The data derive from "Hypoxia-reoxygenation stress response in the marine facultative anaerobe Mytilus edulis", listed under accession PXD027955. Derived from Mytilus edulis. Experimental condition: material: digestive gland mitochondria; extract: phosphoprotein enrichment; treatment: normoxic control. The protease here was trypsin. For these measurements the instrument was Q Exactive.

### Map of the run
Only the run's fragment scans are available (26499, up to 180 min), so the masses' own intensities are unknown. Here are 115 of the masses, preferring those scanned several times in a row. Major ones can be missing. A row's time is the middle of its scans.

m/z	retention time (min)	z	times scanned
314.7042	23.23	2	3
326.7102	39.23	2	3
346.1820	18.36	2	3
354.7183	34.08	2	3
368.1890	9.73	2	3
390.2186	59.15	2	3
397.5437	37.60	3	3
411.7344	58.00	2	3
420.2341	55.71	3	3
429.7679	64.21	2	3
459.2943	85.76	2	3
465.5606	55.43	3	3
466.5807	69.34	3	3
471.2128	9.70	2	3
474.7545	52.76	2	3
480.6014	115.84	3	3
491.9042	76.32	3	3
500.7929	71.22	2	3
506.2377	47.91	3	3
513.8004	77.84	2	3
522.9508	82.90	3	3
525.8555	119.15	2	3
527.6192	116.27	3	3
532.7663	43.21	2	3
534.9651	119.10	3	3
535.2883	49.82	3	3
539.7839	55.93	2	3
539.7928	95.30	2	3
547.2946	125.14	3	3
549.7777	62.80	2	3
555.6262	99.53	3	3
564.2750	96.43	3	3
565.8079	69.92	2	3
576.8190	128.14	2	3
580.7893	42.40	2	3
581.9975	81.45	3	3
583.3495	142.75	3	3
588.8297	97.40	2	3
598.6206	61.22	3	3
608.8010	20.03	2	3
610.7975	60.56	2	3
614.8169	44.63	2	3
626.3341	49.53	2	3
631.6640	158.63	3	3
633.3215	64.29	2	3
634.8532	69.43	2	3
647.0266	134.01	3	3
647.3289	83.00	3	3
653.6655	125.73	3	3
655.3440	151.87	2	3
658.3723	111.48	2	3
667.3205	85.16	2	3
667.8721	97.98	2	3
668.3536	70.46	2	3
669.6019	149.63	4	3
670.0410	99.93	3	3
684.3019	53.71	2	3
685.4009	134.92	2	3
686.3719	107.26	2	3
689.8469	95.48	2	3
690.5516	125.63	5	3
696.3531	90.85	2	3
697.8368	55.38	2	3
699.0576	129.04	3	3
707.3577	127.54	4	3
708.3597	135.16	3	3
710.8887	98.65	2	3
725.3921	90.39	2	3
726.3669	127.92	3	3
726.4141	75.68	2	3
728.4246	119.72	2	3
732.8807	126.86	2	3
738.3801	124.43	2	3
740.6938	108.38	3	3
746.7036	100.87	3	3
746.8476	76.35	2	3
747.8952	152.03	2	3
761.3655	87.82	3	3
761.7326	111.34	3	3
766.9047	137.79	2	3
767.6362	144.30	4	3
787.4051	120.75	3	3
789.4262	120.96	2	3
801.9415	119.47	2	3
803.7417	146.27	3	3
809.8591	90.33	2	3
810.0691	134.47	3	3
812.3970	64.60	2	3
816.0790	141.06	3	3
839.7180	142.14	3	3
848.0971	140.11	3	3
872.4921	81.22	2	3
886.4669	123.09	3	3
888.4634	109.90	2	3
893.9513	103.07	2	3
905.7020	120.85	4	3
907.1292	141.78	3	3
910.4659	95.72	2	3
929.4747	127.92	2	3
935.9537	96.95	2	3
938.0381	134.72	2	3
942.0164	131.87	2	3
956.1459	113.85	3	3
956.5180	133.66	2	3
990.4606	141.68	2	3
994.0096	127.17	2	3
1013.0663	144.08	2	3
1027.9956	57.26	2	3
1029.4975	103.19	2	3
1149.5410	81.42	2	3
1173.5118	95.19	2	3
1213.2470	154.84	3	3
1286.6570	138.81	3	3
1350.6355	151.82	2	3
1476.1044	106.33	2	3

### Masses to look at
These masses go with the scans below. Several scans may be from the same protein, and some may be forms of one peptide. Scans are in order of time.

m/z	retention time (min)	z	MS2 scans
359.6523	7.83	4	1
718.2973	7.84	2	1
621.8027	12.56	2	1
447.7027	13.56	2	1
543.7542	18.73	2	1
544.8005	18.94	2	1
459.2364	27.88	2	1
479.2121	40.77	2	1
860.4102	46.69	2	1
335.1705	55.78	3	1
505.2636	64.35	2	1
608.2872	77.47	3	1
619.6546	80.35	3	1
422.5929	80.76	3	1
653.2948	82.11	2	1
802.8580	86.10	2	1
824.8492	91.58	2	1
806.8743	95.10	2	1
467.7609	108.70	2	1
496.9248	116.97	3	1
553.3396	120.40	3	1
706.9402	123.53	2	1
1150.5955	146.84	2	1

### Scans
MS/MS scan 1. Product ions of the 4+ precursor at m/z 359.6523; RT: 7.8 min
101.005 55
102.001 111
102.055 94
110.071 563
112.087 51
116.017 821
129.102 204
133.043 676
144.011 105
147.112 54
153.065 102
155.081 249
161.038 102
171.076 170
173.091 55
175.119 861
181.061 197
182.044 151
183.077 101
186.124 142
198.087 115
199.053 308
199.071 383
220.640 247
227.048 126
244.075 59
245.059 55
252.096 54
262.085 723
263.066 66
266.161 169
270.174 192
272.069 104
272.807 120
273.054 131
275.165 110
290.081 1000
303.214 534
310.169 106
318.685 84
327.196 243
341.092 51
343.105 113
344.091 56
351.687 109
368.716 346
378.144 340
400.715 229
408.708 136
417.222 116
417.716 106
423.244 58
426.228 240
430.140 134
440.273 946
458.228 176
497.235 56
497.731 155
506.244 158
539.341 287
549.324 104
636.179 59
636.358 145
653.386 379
Proposed peptides:
1) C(cam)EAC(cam)DM(ox)NVHKR (high, 99%)
Peak assignments: {"175.12": "y1 +R", "303.21": "y2 +K", "440.27": "y3 +H", "220.64": "y3^2", "539.34": "y4 +V", "270.17": "y4^2", "653.39": "y5 +N", "327.20": "y5^2", "400.72": "y6^2 +M(ox)", "458.23": "y7^2 +D", "290.08": "b2 +C(cam)E", "636.18": "b5 +AC(cam)D", "423.24": "y3-NH3", "636.36": "y5-NH3", "318.69": "y5-NH3^2", "368.72": "y6-CH4SO^2", "426.23": "y7-CH4SO^2", "272.07": "b2-H2O", "343.11": "b3-H2O", "133.04": "a1", "262.09": "a2", "266.16": "int. HK", "102.06": "immonium E", "110.07": "immonium H", "112.09": "immonium R-NH3"}

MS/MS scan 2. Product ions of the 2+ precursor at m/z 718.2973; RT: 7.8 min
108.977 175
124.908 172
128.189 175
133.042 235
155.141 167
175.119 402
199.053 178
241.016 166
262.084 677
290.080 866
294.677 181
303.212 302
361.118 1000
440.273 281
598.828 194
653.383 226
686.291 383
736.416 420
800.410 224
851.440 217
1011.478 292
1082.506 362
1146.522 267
The same neutral mass as scan 1, in a different charge state and at about the same time. Shared peaks include that scan's b2, y1, y2, y3 and y5.
Proposed peptides:
1) C(cam)EAC(cam)DM(ox)NVHKR (high, 99%)
Peak assignments: {"175.12": "y1 +R", "303.21": "y2 +K", "440.27": "y3 +H", "653.38": "y5 +NV", "1146.52": "y9", "290.08": "b2 +C(cam)E", "361.12": "b3 +A", "736.42": "y6-CH4SO", "1011.48": "y8-CH4SO", "133.04": "a1", "262.08": "a2"}

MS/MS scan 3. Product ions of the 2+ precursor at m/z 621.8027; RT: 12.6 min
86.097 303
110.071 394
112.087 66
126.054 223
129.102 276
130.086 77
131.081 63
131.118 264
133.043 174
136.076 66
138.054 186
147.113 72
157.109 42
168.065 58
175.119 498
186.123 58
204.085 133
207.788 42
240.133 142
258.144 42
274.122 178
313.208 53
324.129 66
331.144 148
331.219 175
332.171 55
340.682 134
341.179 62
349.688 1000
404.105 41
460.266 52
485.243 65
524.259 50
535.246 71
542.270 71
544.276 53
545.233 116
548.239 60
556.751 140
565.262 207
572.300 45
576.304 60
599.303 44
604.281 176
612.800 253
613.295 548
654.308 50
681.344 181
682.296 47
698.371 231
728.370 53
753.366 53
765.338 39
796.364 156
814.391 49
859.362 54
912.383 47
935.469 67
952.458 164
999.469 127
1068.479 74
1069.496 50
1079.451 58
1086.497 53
Proposed peptides:
1) LC(cam)GVDHTERR (high, 99%)
Peak assignments: {"175.12": "y1 +R", "331.22": "y2 +R", "460.27": "y3 +E", "698.37": "y5 +HT", "349.69": "y5^2", "485.24": "y8^2 +GVD", "565.26": "y9^2 +C(cam)", "274.12": "b2 +LC(cam)", "331.14": "b3 +G", "545.23": "b5 +VD", "682.30": "b6 +H", "912.38": "b8 +TE", "1068.48": "b9 +R", "157.11": "y1-H2O", "313.21": "y2-H2O", "544.28": "y4-NH3", "681.34": "y5-NH3", "340.68": "y5-H2O^2", "341.18": "y5-NH3^2", "796.36": "y6-NH3", "952.46": "y8-NH3", "556.75": "y9-NH3^2", "765.34": "b7-H2O", "612.80": "precursor-H2O^2", "613.30": "precursor-NH3^2", "524.26": "int. HTER", "86.10": "immonium L/I", "110.07": "immonium H", "112.09": "immonium R-NH3", "133.04": "immonium C(cam)"}

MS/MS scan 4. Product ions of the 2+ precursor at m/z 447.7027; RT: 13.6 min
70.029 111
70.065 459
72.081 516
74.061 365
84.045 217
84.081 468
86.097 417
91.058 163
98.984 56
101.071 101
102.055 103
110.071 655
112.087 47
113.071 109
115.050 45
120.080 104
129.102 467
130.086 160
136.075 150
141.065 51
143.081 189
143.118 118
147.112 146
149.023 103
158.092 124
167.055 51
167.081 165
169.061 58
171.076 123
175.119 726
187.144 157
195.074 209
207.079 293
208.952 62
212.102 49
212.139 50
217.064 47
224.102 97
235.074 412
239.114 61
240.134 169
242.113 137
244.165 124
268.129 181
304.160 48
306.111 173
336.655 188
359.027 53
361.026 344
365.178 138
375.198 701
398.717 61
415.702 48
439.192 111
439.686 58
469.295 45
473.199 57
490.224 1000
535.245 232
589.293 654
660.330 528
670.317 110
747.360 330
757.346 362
Proposed peptides:
1) M(ox)SAVDAER (high, 99%)
Peak assignments: {"175.12": "y1 +R", "304.16": "y2 +E", "375.20": "y3 +A", "490.22": "y4 +D", "589.29": "y5 +V", "660.33": "y6 +A", "747.36": "y7 +S", "235.07": "b2 +M(ox)S", "306.11": "b3 +A", "158.09": "y1-NH3", "473.20": "y4-NH3", "365.18": "y7-H2O^2", "171.08": "b2-CH4SO", "217.06": "b2-H2O", "242.11": "b3-CH4SO", "207.08": "a2", "415.70": "precursor-CH4SO^2", "439.19": "precursor-NH3^2", "72.08": "immonium V", "84.05": "immonium E-H2O", "102.06": "immonium E", "112.09": "immonium R-NH3"}

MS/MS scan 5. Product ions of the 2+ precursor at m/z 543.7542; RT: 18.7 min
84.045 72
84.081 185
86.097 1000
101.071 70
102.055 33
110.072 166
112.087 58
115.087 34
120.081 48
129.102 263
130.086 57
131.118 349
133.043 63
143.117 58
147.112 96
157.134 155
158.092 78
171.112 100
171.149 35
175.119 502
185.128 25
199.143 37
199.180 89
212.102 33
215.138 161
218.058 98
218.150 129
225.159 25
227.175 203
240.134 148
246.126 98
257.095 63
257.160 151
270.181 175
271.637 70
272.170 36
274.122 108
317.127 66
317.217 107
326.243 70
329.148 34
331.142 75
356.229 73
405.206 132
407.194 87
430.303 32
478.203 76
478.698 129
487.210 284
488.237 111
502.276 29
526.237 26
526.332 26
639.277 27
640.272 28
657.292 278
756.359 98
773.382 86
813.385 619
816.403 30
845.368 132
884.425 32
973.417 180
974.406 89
Against scan 3, this peptide measures about 156.10 Da lighter. Shared peaks include scan 3's b2, b3 and y1. Moved by the same mass, divided by the ion's charge: scan 3's y5^2 to 271.64 (y4^2 here), y8^2 to 407.19 (y7^2 here), y9^2 to 487.21 (y8^2 here).
Proposed peptides:
1) LC(cam)GVDHTER (high, 99%)
Peak assignments: {"175.12": "y1 +R", "405.21": "y3 +TE", "271.64": "y4^2 +H", "657.29": "y5 +D", "329.15": "y5^2", "756.36": "y6 +V", "813.39": "y7 +G", "407.19": "y7^2", "973.42": "y8 +C(cam)", "487.21": "y8^2", "274.12": "b2 +LC(cam)", "331.14": "b3 +G", "158.09": "y1-NH3", "639.28": "y5-H2O", "640.27": "y5-NH3", "478.20": "y8-H2O^2", "478.70": "y8-NH3^2", "246.13": "a2", "218.06": "int. C(cam)G", "317.13": "int. C(cam)GV", "84.05": "immonium E-H2O", "86.10": "immonium L/I", "102.06": "immonium E", "110.07": "immonium H", "112.09": "immonium R-NH3", "133.04": "immonium C(cam)"}

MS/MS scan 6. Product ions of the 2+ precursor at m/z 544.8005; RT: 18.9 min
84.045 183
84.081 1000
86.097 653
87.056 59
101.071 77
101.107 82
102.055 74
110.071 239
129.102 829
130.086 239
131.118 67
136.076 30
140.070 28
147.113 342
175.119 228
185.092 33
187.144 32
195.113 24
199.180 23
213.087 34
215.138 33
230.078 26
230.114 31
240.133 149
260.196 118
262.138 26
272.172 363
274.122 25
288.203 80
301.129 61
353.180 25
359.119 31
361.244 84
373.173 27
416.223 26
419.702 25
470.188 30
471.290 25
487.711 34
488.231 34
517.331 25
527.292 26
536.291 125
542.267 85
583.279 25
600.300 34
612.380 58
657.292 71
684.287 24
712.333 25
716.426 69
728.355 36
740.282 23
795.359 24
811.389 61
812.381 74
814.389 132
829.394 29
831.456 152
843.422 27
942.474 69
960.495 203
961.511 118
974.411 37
Proposed peptides:
1) KEDNLQTIK (high, 99%)
Peak assignments: {"147.11": "y1 +K", "260.20": "y2 +I", "361.24": "y3 +T", "716.43": "y6 +NLQ", "831.46": "y7 +D", "960.50": "y8 +E", "373.17": "b3 +KED", "600.30": "b5 +NL", "728.36": "b6 +Q", "829.39": "b7 +T", "942.47": "b8 +I", "129.10": "y1-H2O", "130.09": "y1-NH3", "471.29": "y4-H2O", "240.13": "b2-H2O", "470.19": "b4-NH3", "583.28": "b5-NH3", "811.39": "b7-H2O", "812.38": "b7-NH3", "101.11": "a1", "536.29": "precursor-NH3^2", "359.12": "int. EDN", "84.05": "immonium E-H2O", "84.08": "immonium K-NH3", "86.10": "immonium L/I", "87.06": "immonium N", "101.07": "immonium Q", "102.06": "immonium E"}

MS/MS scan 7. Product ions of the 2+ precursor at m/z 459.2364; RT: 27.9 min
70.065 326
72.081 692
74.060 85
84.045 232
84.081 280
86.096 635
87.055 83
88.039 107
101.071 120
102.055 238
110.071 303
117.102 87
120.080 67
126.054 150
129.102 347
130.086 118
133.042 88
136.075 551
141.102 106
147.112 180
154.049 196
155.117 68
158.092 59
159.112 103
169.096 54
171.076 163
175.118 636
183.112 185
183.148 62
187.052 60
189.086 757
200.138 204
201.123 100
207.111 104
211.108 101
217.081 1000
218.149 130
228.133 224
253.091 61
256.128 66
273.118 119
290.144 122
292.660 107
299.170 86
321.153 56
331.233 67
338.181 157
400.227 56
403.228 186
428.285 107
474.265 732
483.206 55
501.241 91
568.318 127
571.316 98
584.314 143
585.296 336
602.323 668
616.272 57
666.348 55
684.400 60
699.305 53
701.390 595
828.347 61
Proposed peptides:
1) SEVQAIDR (high, 99%)
Peak assignments: {"175.12": "y1 +R", "290.14": "y2 +D", "403.23": "y3 +I", "474.27": "y4 +A", "602.32": "y5 +Q", "701.39": "y6 +V", "217.08": "b2 +SE", "158.09": "y1-NH3", "273.12": "y2-NH3", "584.31": "y5-H2O", "585.30": "y5-NH3", "292.66": "y5-H2O^2", "189.09": "a2", "200.14": "int. VQ-CO", "228.13": "int. VQ", "299.17": "int. VQA", "72.08": "immonium V", "84.05": "immonium E-H2O", "86.10": "immonium L/I", "88.04": "immonium D", "101.07": "immonium Q", "102.06": "immonium E"}

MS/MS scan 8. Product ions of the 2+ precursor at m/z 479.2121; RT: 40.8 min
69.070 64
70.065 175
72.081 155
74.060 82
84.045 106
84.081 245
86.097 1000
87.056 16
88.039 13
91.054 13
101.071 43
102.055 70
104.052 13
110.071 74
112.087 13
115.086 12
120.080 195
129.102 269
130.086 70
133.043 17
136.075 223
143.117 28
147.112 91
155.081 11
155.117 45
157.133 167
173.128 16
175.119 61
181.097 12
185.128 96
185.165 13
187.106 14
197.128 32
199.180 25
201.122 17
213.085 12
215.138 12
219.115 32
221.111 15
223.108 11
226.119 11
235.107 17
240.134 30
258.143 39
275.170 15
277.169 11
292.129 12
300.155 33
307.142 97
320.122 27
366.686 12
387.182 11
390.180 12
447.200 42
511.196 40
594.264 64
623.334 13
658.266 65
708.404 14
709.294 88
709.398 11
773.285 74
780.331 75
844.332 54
Proposed peptides:
1) IADFGM(ox)C(cam)K (high, 99%)
Peak assignments: {"147.11": "y1 +K", "307.14": "y2 +C(cam)", "511.20": "y4 +GM(ox)", "658.27": "y5 +F", "773.29": "y6 +D", "844.33": "y7 +A", "185.13": "b2 +IA", "300.16": "b3 +D", "129.10": "y1-H2O", "130.09": "y1-NH3", "390.18": "y3-CH4SO", "447.20": "y4-CH4SO", "594.26": "y5-CH4SO", "709.29": "y6-CH4SO", "780.33": "y7-CH4SO", "157.13": "a2", "320.12": "int. DFG", "84.08": "immonium K-NH3", "86.10": "immonium L/I", "88.04": "immonium D", "104.05": "immonium M", "120.08": "immonium F", "133.04": "immonium C(cam)"}

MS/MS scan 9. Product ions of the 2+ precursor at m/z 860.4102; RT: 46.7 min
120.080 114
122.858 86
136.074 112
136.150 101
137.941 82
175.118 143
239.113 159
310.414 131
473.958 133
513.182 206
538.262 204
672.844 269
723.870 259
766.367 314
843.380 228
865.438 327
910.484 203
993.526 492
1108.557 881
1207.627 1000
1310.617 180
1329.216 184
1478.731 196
Proposed peptides:
1) NC(cam)THVDKVVEEAYR (high, 99%)
Peak assignments: {"175.12": "y1 +R", "538.26": "y4 +EAY", "766.37": "y6 +VE", "865.44": "y7 +V", "993.53": "y8 +K", "1108.56": "y9 +D", "1207.63": "y10 +V", "672.84": "y11^2 +H", "513.18": "b4", "239.11": "int. TH", "136.07": "immonium Y"}

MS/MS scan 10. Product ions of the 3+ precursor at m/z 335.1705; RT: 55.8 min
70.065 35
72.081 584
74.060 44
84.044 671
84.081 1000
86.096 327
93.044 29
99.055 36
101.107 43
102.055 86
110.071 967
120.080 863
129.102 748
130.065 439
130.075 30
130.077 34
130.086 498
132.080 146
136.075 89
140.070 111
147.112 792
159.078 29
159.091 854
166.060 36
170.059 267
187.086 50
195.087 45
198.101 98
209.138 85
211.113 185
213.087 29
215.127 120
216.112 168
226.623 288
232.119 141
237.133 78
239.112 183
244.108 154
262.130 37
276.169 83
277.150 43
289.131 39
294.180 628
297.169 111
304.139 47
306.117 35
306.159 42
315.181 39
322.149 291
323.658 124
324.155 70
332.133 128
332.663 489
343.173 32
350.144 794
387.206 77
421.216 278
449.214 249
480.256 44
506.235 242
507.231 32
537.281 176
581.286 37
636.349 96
Proposed peptides:
1) ETHVGWFK (high, 99%)
Peak assignments: {"147.11": "y1 +K", "74.06": "y1^2", "294.18": "y2 +F", "480.26": "y3 +W", "537.28": "y4 +G", "636.35": "y5 +V", "387.21": "y6^2 +H", "129.10": "y1-H2O", "130.09": "y1-NH3", "276.17": "y2-H2O", "277.15": "y2-NH3", "232.12": "y3-NH3^2", "213.09": "b2-H2O", "350.14": "b3-H2O", "449.21": "b4-H2O", "506.24": "b5-H2O", "102.06": "a1", "209.14": "int. HV-CO", "216.11": "int. GW-CO", "237.13": "int. HV", "239.11": "int. TH", "244.11": "int. GW", "343.17": "int. VGW", "72.08": "immonium V", "84.04": "immonium E-H2O", "84.08": "immonium K-NH3", "101.11": "immonium K", "110.07": "immonium H", "120.08": "immonium F", "159.09": "immonium W"}

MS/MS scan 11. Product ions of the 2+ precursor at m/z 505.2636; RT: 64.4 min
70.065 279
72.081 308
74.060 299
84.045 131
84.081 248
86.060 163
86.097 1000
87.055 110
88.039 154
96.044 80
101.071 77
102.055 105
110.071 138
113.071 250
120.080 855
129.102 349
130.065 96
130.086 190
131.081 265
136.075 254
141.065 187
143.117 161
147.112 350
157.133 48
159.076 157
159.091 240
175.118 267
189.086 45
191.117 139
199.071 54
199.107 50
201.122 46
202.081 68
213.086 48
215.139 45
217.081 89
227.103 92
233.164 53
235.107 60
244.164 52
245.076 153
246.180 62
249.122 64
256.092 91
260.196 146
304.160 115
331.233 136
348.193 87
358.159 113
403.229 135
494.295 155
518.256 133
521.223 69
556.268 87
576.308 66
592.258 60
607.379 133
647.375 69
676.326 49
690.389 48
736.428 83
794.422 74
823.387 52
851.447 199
Proposed peptides:
1) GTDELYAIK (high, 99%)
Peak assignments: {"147.11": "y1 +K", "260.20": "y2 +I", "331.23": "y3 +A", "494.30": "y4 +Y", "607.38": "y5 +L", "736.43": "y6 +E", "851.45": "y7 +D", "159.08": "b2 +GT", "129.10": "y1-H2O", "130.09": "y1-NH3", "141.07": "b2-H2O", "256.09": "b3-H2O", "131.08": "a2", "348.19": "int. LYA", "358.16": "int. DEL", "521.22": "int. DELY", "74.06": "immonium T", "84.05": "immonium E-H2O", "84.08": "immonium K-NH3", "86.10": "immonium L/I", "88.04": "immonium D", "102.06": "immonium E", "136.08": "immonium Y"}

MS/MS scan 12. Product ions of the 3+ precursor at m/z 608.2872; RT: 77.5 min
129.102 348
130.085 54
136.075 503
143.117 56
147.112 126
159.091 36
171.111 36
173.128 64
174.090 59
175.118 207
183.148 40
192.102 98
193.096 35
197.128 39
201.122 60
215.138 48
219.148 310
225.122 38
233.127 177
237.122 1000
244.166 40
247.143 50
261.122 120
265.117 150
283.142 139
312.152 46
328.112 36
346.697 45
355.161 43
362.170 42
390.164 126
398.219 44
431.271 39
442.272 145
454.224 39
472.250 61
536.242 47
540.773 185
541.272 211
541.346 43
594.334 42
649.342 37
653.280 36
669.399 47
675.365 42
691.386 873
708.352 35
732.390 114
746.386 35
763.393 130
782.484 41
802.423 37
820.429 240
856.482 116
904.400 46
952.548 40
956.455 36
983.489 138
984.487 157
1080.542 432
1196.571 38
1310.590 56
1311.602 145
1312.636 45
Proposed peptides:
1) TYFVDDPYEPYQKR isolated at M+2 (high, 99%)
Peak assignments: {"175.12": "y1 +R", "431.27": "y3 +QK", "594.33": "y4 +Y", "691.39": "y5 +P", "820.43": "y6 +E", "983.49": "y7 +Y", "1080.54": "y8 +P", "540.77": "y8^2", "1310.59": "y10 +DD", "265.12": "b2 +TY", "802.42": "y6-H2O", "237.12": "a2", "219.15": "int. FV-CO", "233.13": "int. PY-CO", "247.14": "int. FV", "261.12": "int. PY", "328.11": "int. DDP", "362.17": "int. FVD", "390.16": "int. PYE", "136.08": "immonium Y", "541.27": "y8^2 13C", "984.49": "y7 13C", "1311.60": "y10 13C"}

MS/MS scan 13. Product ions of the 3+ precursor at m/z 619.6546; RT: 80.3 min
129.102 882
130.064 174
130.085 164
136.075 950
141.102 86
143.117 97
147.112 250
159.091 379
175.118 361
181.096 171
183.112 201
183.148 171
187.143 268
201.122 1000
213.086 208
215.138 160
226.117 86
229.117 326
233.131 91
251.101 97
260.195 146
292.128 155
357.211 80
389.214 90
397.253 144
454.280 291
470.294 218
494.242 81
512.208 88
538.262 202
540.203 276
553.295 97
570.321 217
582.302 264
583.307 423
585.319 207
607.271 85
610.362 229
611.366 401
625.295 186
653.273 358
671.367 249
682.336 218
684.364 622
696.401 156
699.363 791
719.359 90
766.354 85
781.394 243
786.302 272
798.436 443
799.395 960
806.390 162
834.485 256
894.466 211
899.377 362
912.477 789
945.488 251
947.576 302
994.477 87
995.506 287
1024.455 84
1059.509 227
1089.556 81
Proposed peptides:
1) DLKLDNVM(ox)LDTEGHIK (high, 99%)
Peak assignments: {"147.11": "y1 +K", "260.20": "y2 +I", "397.25": "y3 +H", "684.36": "y6 +TEG", "799.40": "y7 +D", "912.48": "y8 +L", "1059.51": "y9 +M(ox)", "229.12": "b2 +DL", "357.21": "b3 +K", "470.29": "b4 +L", "585.32": "b5 +D", "699.36": "b6 +N", "798.44": "b7 +V", "129.10": "y1-H2O", "130.09": "y1-NH3", "894.47": "y8-H2O", "995.51": "y9-CH4SO", "682.34": "b6-NH3", "201.12": "a2", "671.37": "a6"}

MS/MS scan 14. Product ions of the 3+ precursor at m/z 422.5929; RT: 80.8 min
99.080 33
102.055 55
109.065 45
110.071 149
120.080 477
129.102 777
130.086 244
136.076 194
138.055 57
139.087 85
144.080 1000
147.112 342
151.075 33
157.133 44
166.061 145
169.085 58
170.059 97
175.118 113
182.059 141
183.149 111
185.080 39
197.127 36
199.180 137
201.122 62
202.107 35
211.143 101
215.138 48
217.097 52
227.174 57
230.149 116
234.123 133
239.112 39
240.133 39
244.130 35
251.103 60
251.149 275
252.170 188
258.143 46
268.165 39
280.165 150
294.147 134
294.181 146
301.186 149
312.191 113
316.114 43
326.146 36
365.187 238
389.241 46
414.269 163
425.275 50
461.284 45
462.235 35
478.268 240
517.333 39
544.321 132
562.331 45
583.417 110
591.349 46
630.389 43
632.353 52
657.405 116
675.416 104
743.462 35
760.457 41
Proposed peptides:
1) IHPLTLLIAM(ox)K (high, 99%)
Peak assignments: {"147.11": "y1 +K", "294.15": "y2 +M(ox)", "365.19": "y3 +A", "478.27": "y4 +I", "591.35": "y5 +L", "251.15": "b2 +IH", "461.28": "b4 +PL", "562.33": "b5 +T", "675.42": "b6 +L", "129.10": "y1-H2O", "130.09": "y1-NH3", "230.15": "y2-CH4SO", "301.19": "y3-CH4SO", "414.27": "y4-CH4SO", "544.32": "b5-H2O", "657.41": "b6-H2O", "294.18": "int. PLT-H2O", "312.19": "int. PLT", "425.28": "int. PLTL", "110.07": "immonium H"}

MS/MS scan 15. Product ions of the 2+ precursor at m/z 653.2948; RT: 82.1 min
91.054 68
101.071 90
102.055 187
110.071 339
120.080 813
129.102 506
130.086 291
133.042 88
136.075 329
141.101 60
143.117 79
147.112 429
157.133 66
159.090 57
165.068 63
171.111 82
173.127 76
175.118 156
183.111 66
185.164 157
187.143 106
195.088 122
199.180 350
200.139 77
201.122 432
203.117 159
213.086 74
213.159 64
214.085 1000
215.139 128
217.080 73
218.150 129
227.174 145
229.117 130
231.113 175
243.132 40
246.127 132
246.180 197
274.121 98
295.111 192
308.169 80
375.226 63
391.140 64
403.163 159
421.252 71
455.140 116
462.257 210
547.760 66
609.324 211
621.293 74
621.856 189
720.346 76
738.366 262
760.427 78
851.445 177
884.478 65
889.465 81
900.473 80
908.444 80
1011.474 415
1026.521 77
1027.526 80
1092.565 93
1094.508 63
Proposed peptides:
1) FM(ox)C(cam)LEFSEVK (high, 99%)
Peak assignments: {"147.11": "y1 +K", "246.18": "y2 +V", "375.23": "y3 +E", "462.26": "y4 +S", "609.32": "y5 +F", "738.37": "y6 +E", "851.45": "y7 +L", "1011.47": "y8 +C(cam)", "295.11": "b2 +FM(ox)", "455.14": "b3 +C(cam)", "129.10": "y1-H2O", "130.09": "y1-NH3", "720.35": "y6-H2O", "1094.51": "y9-CH4SO", "231.11": "b2-CH4SO", "391.14": "b3-CH4SO", "621.29": "precursor-CH4SO^2", "403.16": "int. C(cam)LE", "102.06": "immonium E", "120.08": "immonium F", "133.04": "immonium C(cam)"}

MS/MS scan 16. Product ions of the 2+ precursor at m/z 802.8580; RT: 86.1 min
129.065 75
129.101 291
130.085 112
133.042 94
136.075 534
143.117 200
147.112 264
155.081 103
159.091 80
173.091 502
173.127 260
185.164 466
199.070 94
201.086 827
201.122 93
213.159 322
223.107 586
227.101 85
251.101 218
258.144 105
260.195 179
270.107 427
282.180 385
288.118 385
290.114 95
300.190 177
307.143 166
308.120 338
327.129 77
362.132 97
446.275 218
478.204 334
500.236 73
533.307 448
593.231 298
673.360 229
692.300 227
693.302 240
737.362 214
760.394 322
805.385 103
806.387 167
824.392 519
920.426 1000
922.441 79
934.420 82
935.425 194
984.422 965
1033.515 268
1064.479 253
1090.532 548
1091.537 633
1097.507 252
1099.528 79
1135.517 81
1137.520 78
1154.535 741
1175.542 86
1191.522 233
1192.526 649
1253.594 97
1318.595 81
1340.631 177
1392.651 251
Proposed peptides:
1) AESYGIC(cam)SGM(ox)SWLK (high, 99%)
Peak assignments: {"147.11": "y1 +K", "260.20": "y2 +L", "446.28": "y3 +W", "533.31": "y4 +S", "737.36": "y6 +GM(ox)", "824.39": "y7 +S", "984.42": "y8 +C(cam)", "1097.51": "y9 +I", "1154.54": "y10 +G", "201.09": "b2 +AE", "288.12": "b3 +S", "129.10": "y1-H2O", "130.09": "y1-NH3", "673.36": "y6-CH4SO", "760.39": "y7-CH4SO", "806.39": "y7-H2O", "920.43": "y8-CH4SO", "1033.52": "y9-CH4SO", "1090.53": "y10-CH4SO", "1253.59": "y11-CH4SO", "1340.63": "y12-CH4SO", "270.11": "b3-H2O", "173.09": "a2", "290.11": "int. SYG-H2O", "308.12": "int. SYG", "133.04": "immonium C(cam)", "136.08": "immonium Y", "159.09": "immonium W", "1091.54": "y10-CH4SO 13C"}
Another precursor seems to contribute: LVSIGAEEIVDGNC(cam)K, 2+, precursor 802.40. Ions: b2 213.16, b3 300.19, y2 307.14, y4 478.20, y5 593.23, y6 692.30, y7 805.39, y8 934.42, y11 1191.52

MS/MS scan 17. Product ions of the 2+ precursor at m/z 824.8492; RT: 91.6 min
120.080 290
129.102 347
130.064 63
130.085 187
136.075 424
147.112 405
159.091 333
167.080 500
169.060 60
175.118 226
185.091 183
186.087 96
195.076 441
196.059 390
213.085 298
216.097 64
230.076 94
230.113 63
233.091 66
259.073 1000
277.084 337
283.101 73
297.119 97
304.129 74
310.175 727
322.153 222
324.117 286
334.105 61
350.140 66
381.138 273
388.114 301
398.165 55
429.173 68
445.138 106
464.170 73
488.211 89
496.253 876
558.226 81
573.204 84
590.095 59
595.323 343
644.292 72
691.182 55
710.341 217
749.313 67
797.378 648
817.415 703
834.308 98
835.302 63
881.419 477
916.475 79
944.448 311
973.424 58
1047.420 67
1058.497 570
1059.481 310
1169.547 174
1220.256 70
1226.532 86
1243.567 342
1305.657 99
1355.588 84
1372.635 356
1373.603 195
Proposed peptides:
1) EM(ox)EGQNFSDVWYK (high, 99%)
Peak assignments: {"147.11": "y1 +K", "310.18": "y2 +Y", "496.25": "y3 +W", "595.32": "y4 +V", "710.34": "y5 +D", "797.38": "y6 +S", "944.45": "y7 +F", "1058.50": "y8 +N", "1243.57": "y10 +GQ", "277.08": "b2 +EM(ox)", "129.10": "y1-H2O", "130.09": "y1-NH3", "1226.53": "y10-NH3", "1355.59": "y11-NH3", "213.09": "b2-CH4SO", "259.07": "b2-H2O", "388.11": "b3-H2O", "445.14": "b4-H2O", "573.20": "b5-H2O", "834.31": "b7-H2O", "835.30": "b7-NH3", "186.09": "int. GQ", "334.11": "int. M(ox)EG", "429.17": "int. EGQN", "488.21": "int. SDVW", "120.08": "immonium F", "136.08": "immonium Y", "159.09": "immonium W"}

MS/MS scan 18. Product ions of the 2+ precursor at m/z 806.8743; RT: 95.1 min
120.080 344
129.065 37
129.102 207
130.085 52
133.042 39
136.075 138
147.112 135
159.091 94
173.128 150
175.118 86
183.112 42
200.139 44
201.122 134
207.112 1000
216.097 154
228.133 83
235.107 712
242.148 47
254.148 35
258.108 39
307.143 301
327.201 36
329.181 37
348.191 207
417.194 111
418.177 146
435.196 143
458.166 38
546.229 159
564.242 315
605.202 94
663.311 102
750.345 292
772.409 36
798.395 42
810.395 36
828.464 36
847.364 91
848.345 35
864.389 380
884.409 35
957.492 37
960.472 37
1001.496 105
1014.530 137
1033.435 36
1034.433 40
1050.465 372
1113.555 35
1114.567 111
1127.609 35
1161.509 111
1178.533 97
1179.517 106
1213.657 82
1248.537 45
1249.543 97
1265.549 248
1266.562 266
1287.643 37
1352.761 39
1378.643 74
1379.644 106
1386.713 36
Proposed peptides:
1) SFLSQWNSVEQC(cam)K (high, 99%)
Peak assignments: {"147.11": "y1 +K", "307.14": "y2 +C(cam)", "435.20": "y3 +Q", "564.24": "y4 +E", "663.31": "y5 +V", "750.35": "y6 +S", "864.39": "y7 +N", "1050.47": "y8 +W", "1265.55": "y10 +SQ", "1378.64": "y11 +L", "235.11": "b2 +SF", "348.19": "b3 +L", "1178.53": "b10", "129.10": "y1-H2O", "130.09": "y1-NH3", "418.18": "y3-NH3", "546.23": "y4-H2O", "847.36": "y7-NH3", "1033.44": "y8-NH3", "1248.54": "y10-NH3", "1161.51": "b10-NH3", "207.11": "a2", "173.13": "int. LS-CO", "183.11": "int. LS-H2O", "201.12": "int. LS", "216.10": "int. SQ", "258.11": "int. EQ", "329.18": "int. LSQ", "120.08": "immonium F", "133.04": "immonium C(cam)", "159.09": "immonium W", "1034.43": "y8-NH3 13C", "1266.56": "y10 13C", "1379.64": "y11 13C"}

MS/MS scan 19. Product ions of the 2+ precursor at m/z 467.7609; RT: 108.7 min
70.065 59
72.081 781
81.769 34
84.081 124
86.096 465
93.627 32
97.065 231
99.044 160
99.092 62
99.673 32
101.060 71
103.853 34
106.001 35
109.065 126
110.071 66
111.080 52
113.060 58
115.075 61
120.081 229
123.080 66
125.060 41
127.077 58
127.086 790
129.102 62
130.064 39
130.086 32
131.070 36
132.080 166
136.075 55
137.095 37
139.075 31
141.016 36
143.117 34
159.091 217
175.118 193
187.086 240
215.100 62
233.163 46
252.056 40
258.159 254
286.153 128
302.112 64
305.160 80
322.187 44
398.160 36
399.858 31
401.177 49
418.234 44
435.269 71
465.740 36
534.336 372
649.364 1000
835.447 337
Proposed peptides:
1) VWDVLFR (high, 99%)
Peak assignments: {"175.12": "y1 +R", "322.19": "y2 +F", "435.27": "y3 +L", "534.34": "y4 +V", "649.36": "y5 +D", "835.45": "y6 +W", "286.15": "b2 +VW", "401.18": "b3 +D", "305.16": "y2-NH3", "258.16": "a2", "215.10": "int. DV", "302.11": "int. WD", "72.08": "immonium V", "86.10": "immonium L/I", "120.08": "immonium F", "159.09": "immonium W"}

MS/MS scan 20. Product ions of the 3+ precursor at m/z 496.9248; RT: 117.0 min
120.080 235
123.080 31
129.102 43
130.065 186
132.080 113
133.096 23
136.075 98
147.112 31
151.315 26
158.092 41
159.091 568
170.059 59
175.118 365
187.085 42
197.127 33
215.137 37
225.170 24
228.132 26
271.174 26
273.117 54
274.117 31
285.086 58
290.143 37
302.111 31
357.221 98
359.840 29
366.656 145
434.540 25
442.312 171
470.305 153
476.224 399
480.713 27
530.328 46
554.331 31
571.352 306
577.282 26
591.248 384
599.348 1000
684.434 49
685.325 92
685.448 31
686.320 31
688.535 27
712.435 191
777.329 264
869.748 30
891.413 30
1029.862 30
Proposed peptides:
1) RLSIEIWDWDR (high, 99%)
Peak assignments: {"175.12": "y1 +R", "290.14": "y2 +D", "476.22": "y3 +W", "591.25": "y4 +D", "777.33": "y5 +W", "357.22": "b3 +RLS", "470.31": "b4 +I", "599.35": "b5 +E", "712.44": "b6 +I", "158.09": "y1-NH3", "273.12": "y2-NH3", "442.31": "a4", "571.35": "a5", "684.43": "a6", "274.12": "int. WD-CO", "302.11": "int. WD", "159.09": "immonium W"}

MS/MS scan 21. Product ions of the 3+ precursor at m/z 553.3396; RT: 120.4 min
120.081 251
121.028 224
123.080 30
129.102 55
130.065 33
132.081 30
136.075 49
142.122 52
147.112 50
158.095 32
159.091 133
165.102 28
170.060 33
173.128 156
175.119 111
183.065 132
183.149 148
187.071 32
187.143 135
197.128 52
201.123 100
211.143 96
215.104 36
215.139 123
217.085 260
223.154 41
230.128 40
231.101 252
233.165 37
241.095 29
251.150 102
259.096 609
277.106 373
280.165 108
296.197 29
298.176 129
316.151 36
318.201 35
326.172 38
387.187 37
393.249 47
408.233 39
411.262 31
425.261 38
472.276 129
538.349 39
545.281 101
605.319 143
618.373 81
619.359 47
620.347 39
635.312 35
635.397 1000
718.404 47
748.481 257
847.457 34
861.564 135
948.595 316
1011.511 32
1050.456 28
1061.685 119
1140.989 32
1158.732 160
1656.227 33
Proposed peptides:
1) ITVDAPLSIIPLHLR (high, 99%)
Peak assignments: {"175.12": "y1 +R", "425.26": "y3 +HL", "538.35": "y4 +L", "635.40": "y5 +P", "318.20": "y5^2", "748.48": "y6 +I", "861.56": "y7 +I", "948.60": "y8 +S", "1061.69": "y9 +L", "1158.73": "y10 +P", "215.14": "b2 +IT", "408.23": "y3-NH3", "618.37": "y5-NH3", "197.13": "b2-H2O", "296.20": "b3-H2O", "187.14": "a2", "280.17": "int. PLS-H2O", "298.18": "int. PLS", "316.15": "int. TVD", "387.19": "int. TVDA", "411.26": "int. PLSI"}

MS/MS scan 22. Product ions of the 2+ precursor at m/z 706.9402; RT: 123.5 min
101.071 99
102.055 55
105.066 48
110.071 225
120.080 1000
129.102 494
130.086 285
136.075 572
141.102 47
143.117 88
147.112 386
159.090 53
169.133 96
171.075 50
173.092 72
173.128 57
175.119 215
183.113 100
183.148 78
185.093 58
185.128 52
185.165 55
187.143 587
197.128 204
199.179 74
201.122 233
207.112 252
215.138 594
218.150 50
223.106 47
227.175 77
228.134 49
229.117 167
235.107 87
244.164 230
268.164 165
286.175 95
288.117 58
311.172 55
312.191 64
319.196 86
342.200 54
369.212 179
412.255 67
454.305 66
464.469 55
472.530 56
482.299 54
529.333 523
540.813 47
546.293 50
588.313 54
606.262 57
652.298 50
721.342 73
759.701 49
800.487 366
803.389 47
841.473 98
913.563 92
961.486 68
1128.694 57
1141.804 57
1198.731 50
Proposed peptides:
1) TLATLISAIPLTAK (high, 99%)
Peak assignments: {"147.11": "y1 +K", "218.15": "y2 +A", "319.20": "y3 +T", "529.33": "y5 +PL", "800.49": "y8 +SAI", "913.56": "y9 +I", "1198.73": "y12 +ATL", "215.14": "b2 +TL", "286.18": "b3 +A", "129.10": "y1-H2O", "130.09": "y1-NH3", "201.12": "y2-NH3", "197.13": "b2-H2O", "268.16": "b3-H2O", "369.21": "b4-H2O", "482.30": "b5-H2O", "187.14": "a2", "173.09": "int. AT", "185.13": "int. LA", "199.18": "int. LI-CO", "227.18": "int. LI", "312.19": "int. PLT"}

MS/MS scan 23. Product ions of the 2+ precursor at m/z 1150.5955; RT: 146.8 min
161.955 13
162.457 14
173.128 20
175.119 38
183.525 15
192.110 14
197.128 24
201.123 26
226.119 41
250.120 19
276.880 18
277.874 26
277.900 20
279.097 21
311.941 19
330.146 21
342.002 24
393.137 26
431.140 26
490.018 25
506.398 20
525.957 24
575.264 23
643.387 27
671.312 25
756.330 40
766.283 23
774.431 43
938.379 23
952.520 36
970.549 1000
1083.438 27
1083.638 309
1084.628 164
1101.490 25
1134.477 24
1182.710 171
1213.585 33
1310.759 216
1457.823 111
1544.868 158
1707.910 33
Proposed peptides:
1) SLYDNYSFQVIPVMGQVLAR (high, 99%)
Peak assignments: {"175.12": "y1 +R", "643.39": "y6", "774.43": "y7 +M", "970.55": "y9 +PV", "1083.64": "y10 +I", "1182.71": "y11 +V", "1310.76": "y12 +Q", "1457.82": "y13 +F", "1544.87": "y14 +S", "1707.91": "y15 +Y", "201.12": "b2 +SL", "756.33": "b6", "173.13": "a2", "197.13": "int. PV", "279.10": "int. YD"}

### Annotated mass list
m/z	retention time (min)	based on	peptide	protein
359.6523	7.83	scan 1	C(cam)EAC(cam)DM(ox)NVHKR	protein kinase C (A0A8S3U3G8)
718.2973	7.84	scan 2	C(cam)EAC(cam)DM(ox)NVHKR	protein kinase C (A0A8S3U3G8)
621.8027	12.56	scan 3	LC(cam)GVDHTERR	protein kinase C (A0A8S3U3G8)
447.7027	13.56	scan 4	M(ox)SAVDAER	Enoyl-CoA hydratase, mitochondrial (A0A8S3PU57)
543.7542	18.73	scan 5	LC(cam)GVDHTER	protein kinase C (A0A8S3U3G8)
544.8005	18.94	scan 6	KEDNLQTIK	a variant or close relative of TROVE2 (A0A8S3T2S9)
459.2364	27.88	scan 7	SEVQAIDR	TROVE2 (A0A8S3T2S9)
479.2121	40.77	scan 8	IADFGM(ox)C(cam)K	protein kinase C (A0A8S3U3G8)
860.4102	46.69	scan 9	NC(cam)THVDKVVEEAYR	2-methoxy-6-polyprenyl-1,4-benzoquinol methylase, mitochondrial (A0A8S3PZL6)
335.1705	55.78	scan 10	ETHVGWFK	protein kinase C (A0A8S3U3G8)
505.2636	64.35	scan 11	GTDELYAIK	protein kinase C (A0A8S3U3G8)
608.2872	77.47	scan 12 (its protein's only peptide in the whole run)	TYFVDDPYEPYQKR isolated at M+2	Large ribosomal subunit protein bL35m (A0A8S3TU58) (rests on one peptide)
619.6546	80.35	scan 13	DLKLDNVM(ox)LDTEGHIK	protein kinase C (A0A8S3U3G8)
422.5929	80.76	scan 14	IHPLTLLIAM(ox)K	TROVE2 (A0A8S3T2S9)
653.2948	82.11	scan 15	FM(ox)C(cam)LEFSEVK	2-methoxy-6-polyprenyl-1,4-benzoquinol methylase, mitochondrial (A0A8S3PZL6)
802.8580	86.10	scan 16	AESYGIC(cam)SGM(ox)SWLK	2-methoxy-6-polyprenyl-1,4-benzoquinol methylase, mitochondrial (A0A8S3PZL6)
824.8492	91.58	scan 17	EM(ox)EGQNFSDVWYK	Enoyl-CoA hydratase, mitochondrial (A0A8S3PU57)
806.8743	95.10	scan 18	SFLSQWNSVEQC(cam)K	Enoyl-CoA hydratase, mitochondrial (A0A8S3PU57)
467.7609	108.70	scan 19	VWDVLFR	a variant or close relative of TROVE2 (A0A8S3T2S9)
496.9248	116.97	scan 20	RLSIEIWDWDR	protein kinase C (A0A8S3U3G8)
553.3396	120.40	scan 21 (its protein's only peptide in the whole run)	ITVDAPLSIIPLHLR	MGAM (A0A8S3V2B5) (rests on one peptide)
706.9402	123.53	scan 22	TLATLISAIPLTAK	Ribose-phosphate pyrophosphokinase 3, chloroplastic,Ribose-phosphate pyrophosphokinase 4,Ribose-phosphate pyrophosphokinase 3, mitochondrial (A0A8S3STC7)
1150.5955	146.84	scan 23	SLYDNYSFQVIPVMGQVLAR	2-methoxy-6-polyprenyl-1,4-benzoquinol methylase, mitochondrial (A0A8S3PZL6)

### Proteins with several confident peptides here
- Scans 1, 2, 3, 5, 8, 10, 11, 13 and 20: 8 peptides of protein kinase C (MEDL_52738, A0A8S3U3G8). These scans cover residues 47-57, 65-74, 154-164, 184-191, 271-279 and 409-432 of its 607 residues.
- Scans 4, 17 and 18: 3 peptides of Enoyl-CoA hydratase, mitochondrial (MEDL_1856, A0A8S3PU57). These scans cover residues 76-101 and 172-179 of its 264 residues.
- Scans 6, 7, 14 and 19: 4 peptides of TROVE2 (MEDL_38754, A0A8S3T2S9) or of its close relatives.
- Scans 9, 15, 16 and 23: 4 peptides of 2-methoxy-6-polyprenyl-1,4-benzoquinol methylase, mitochondrial (MEDL_4631, A0A8S3PZL6). These scans cover residues 178-191, 215-228, 236-245 and 251-270 of its 321 residues.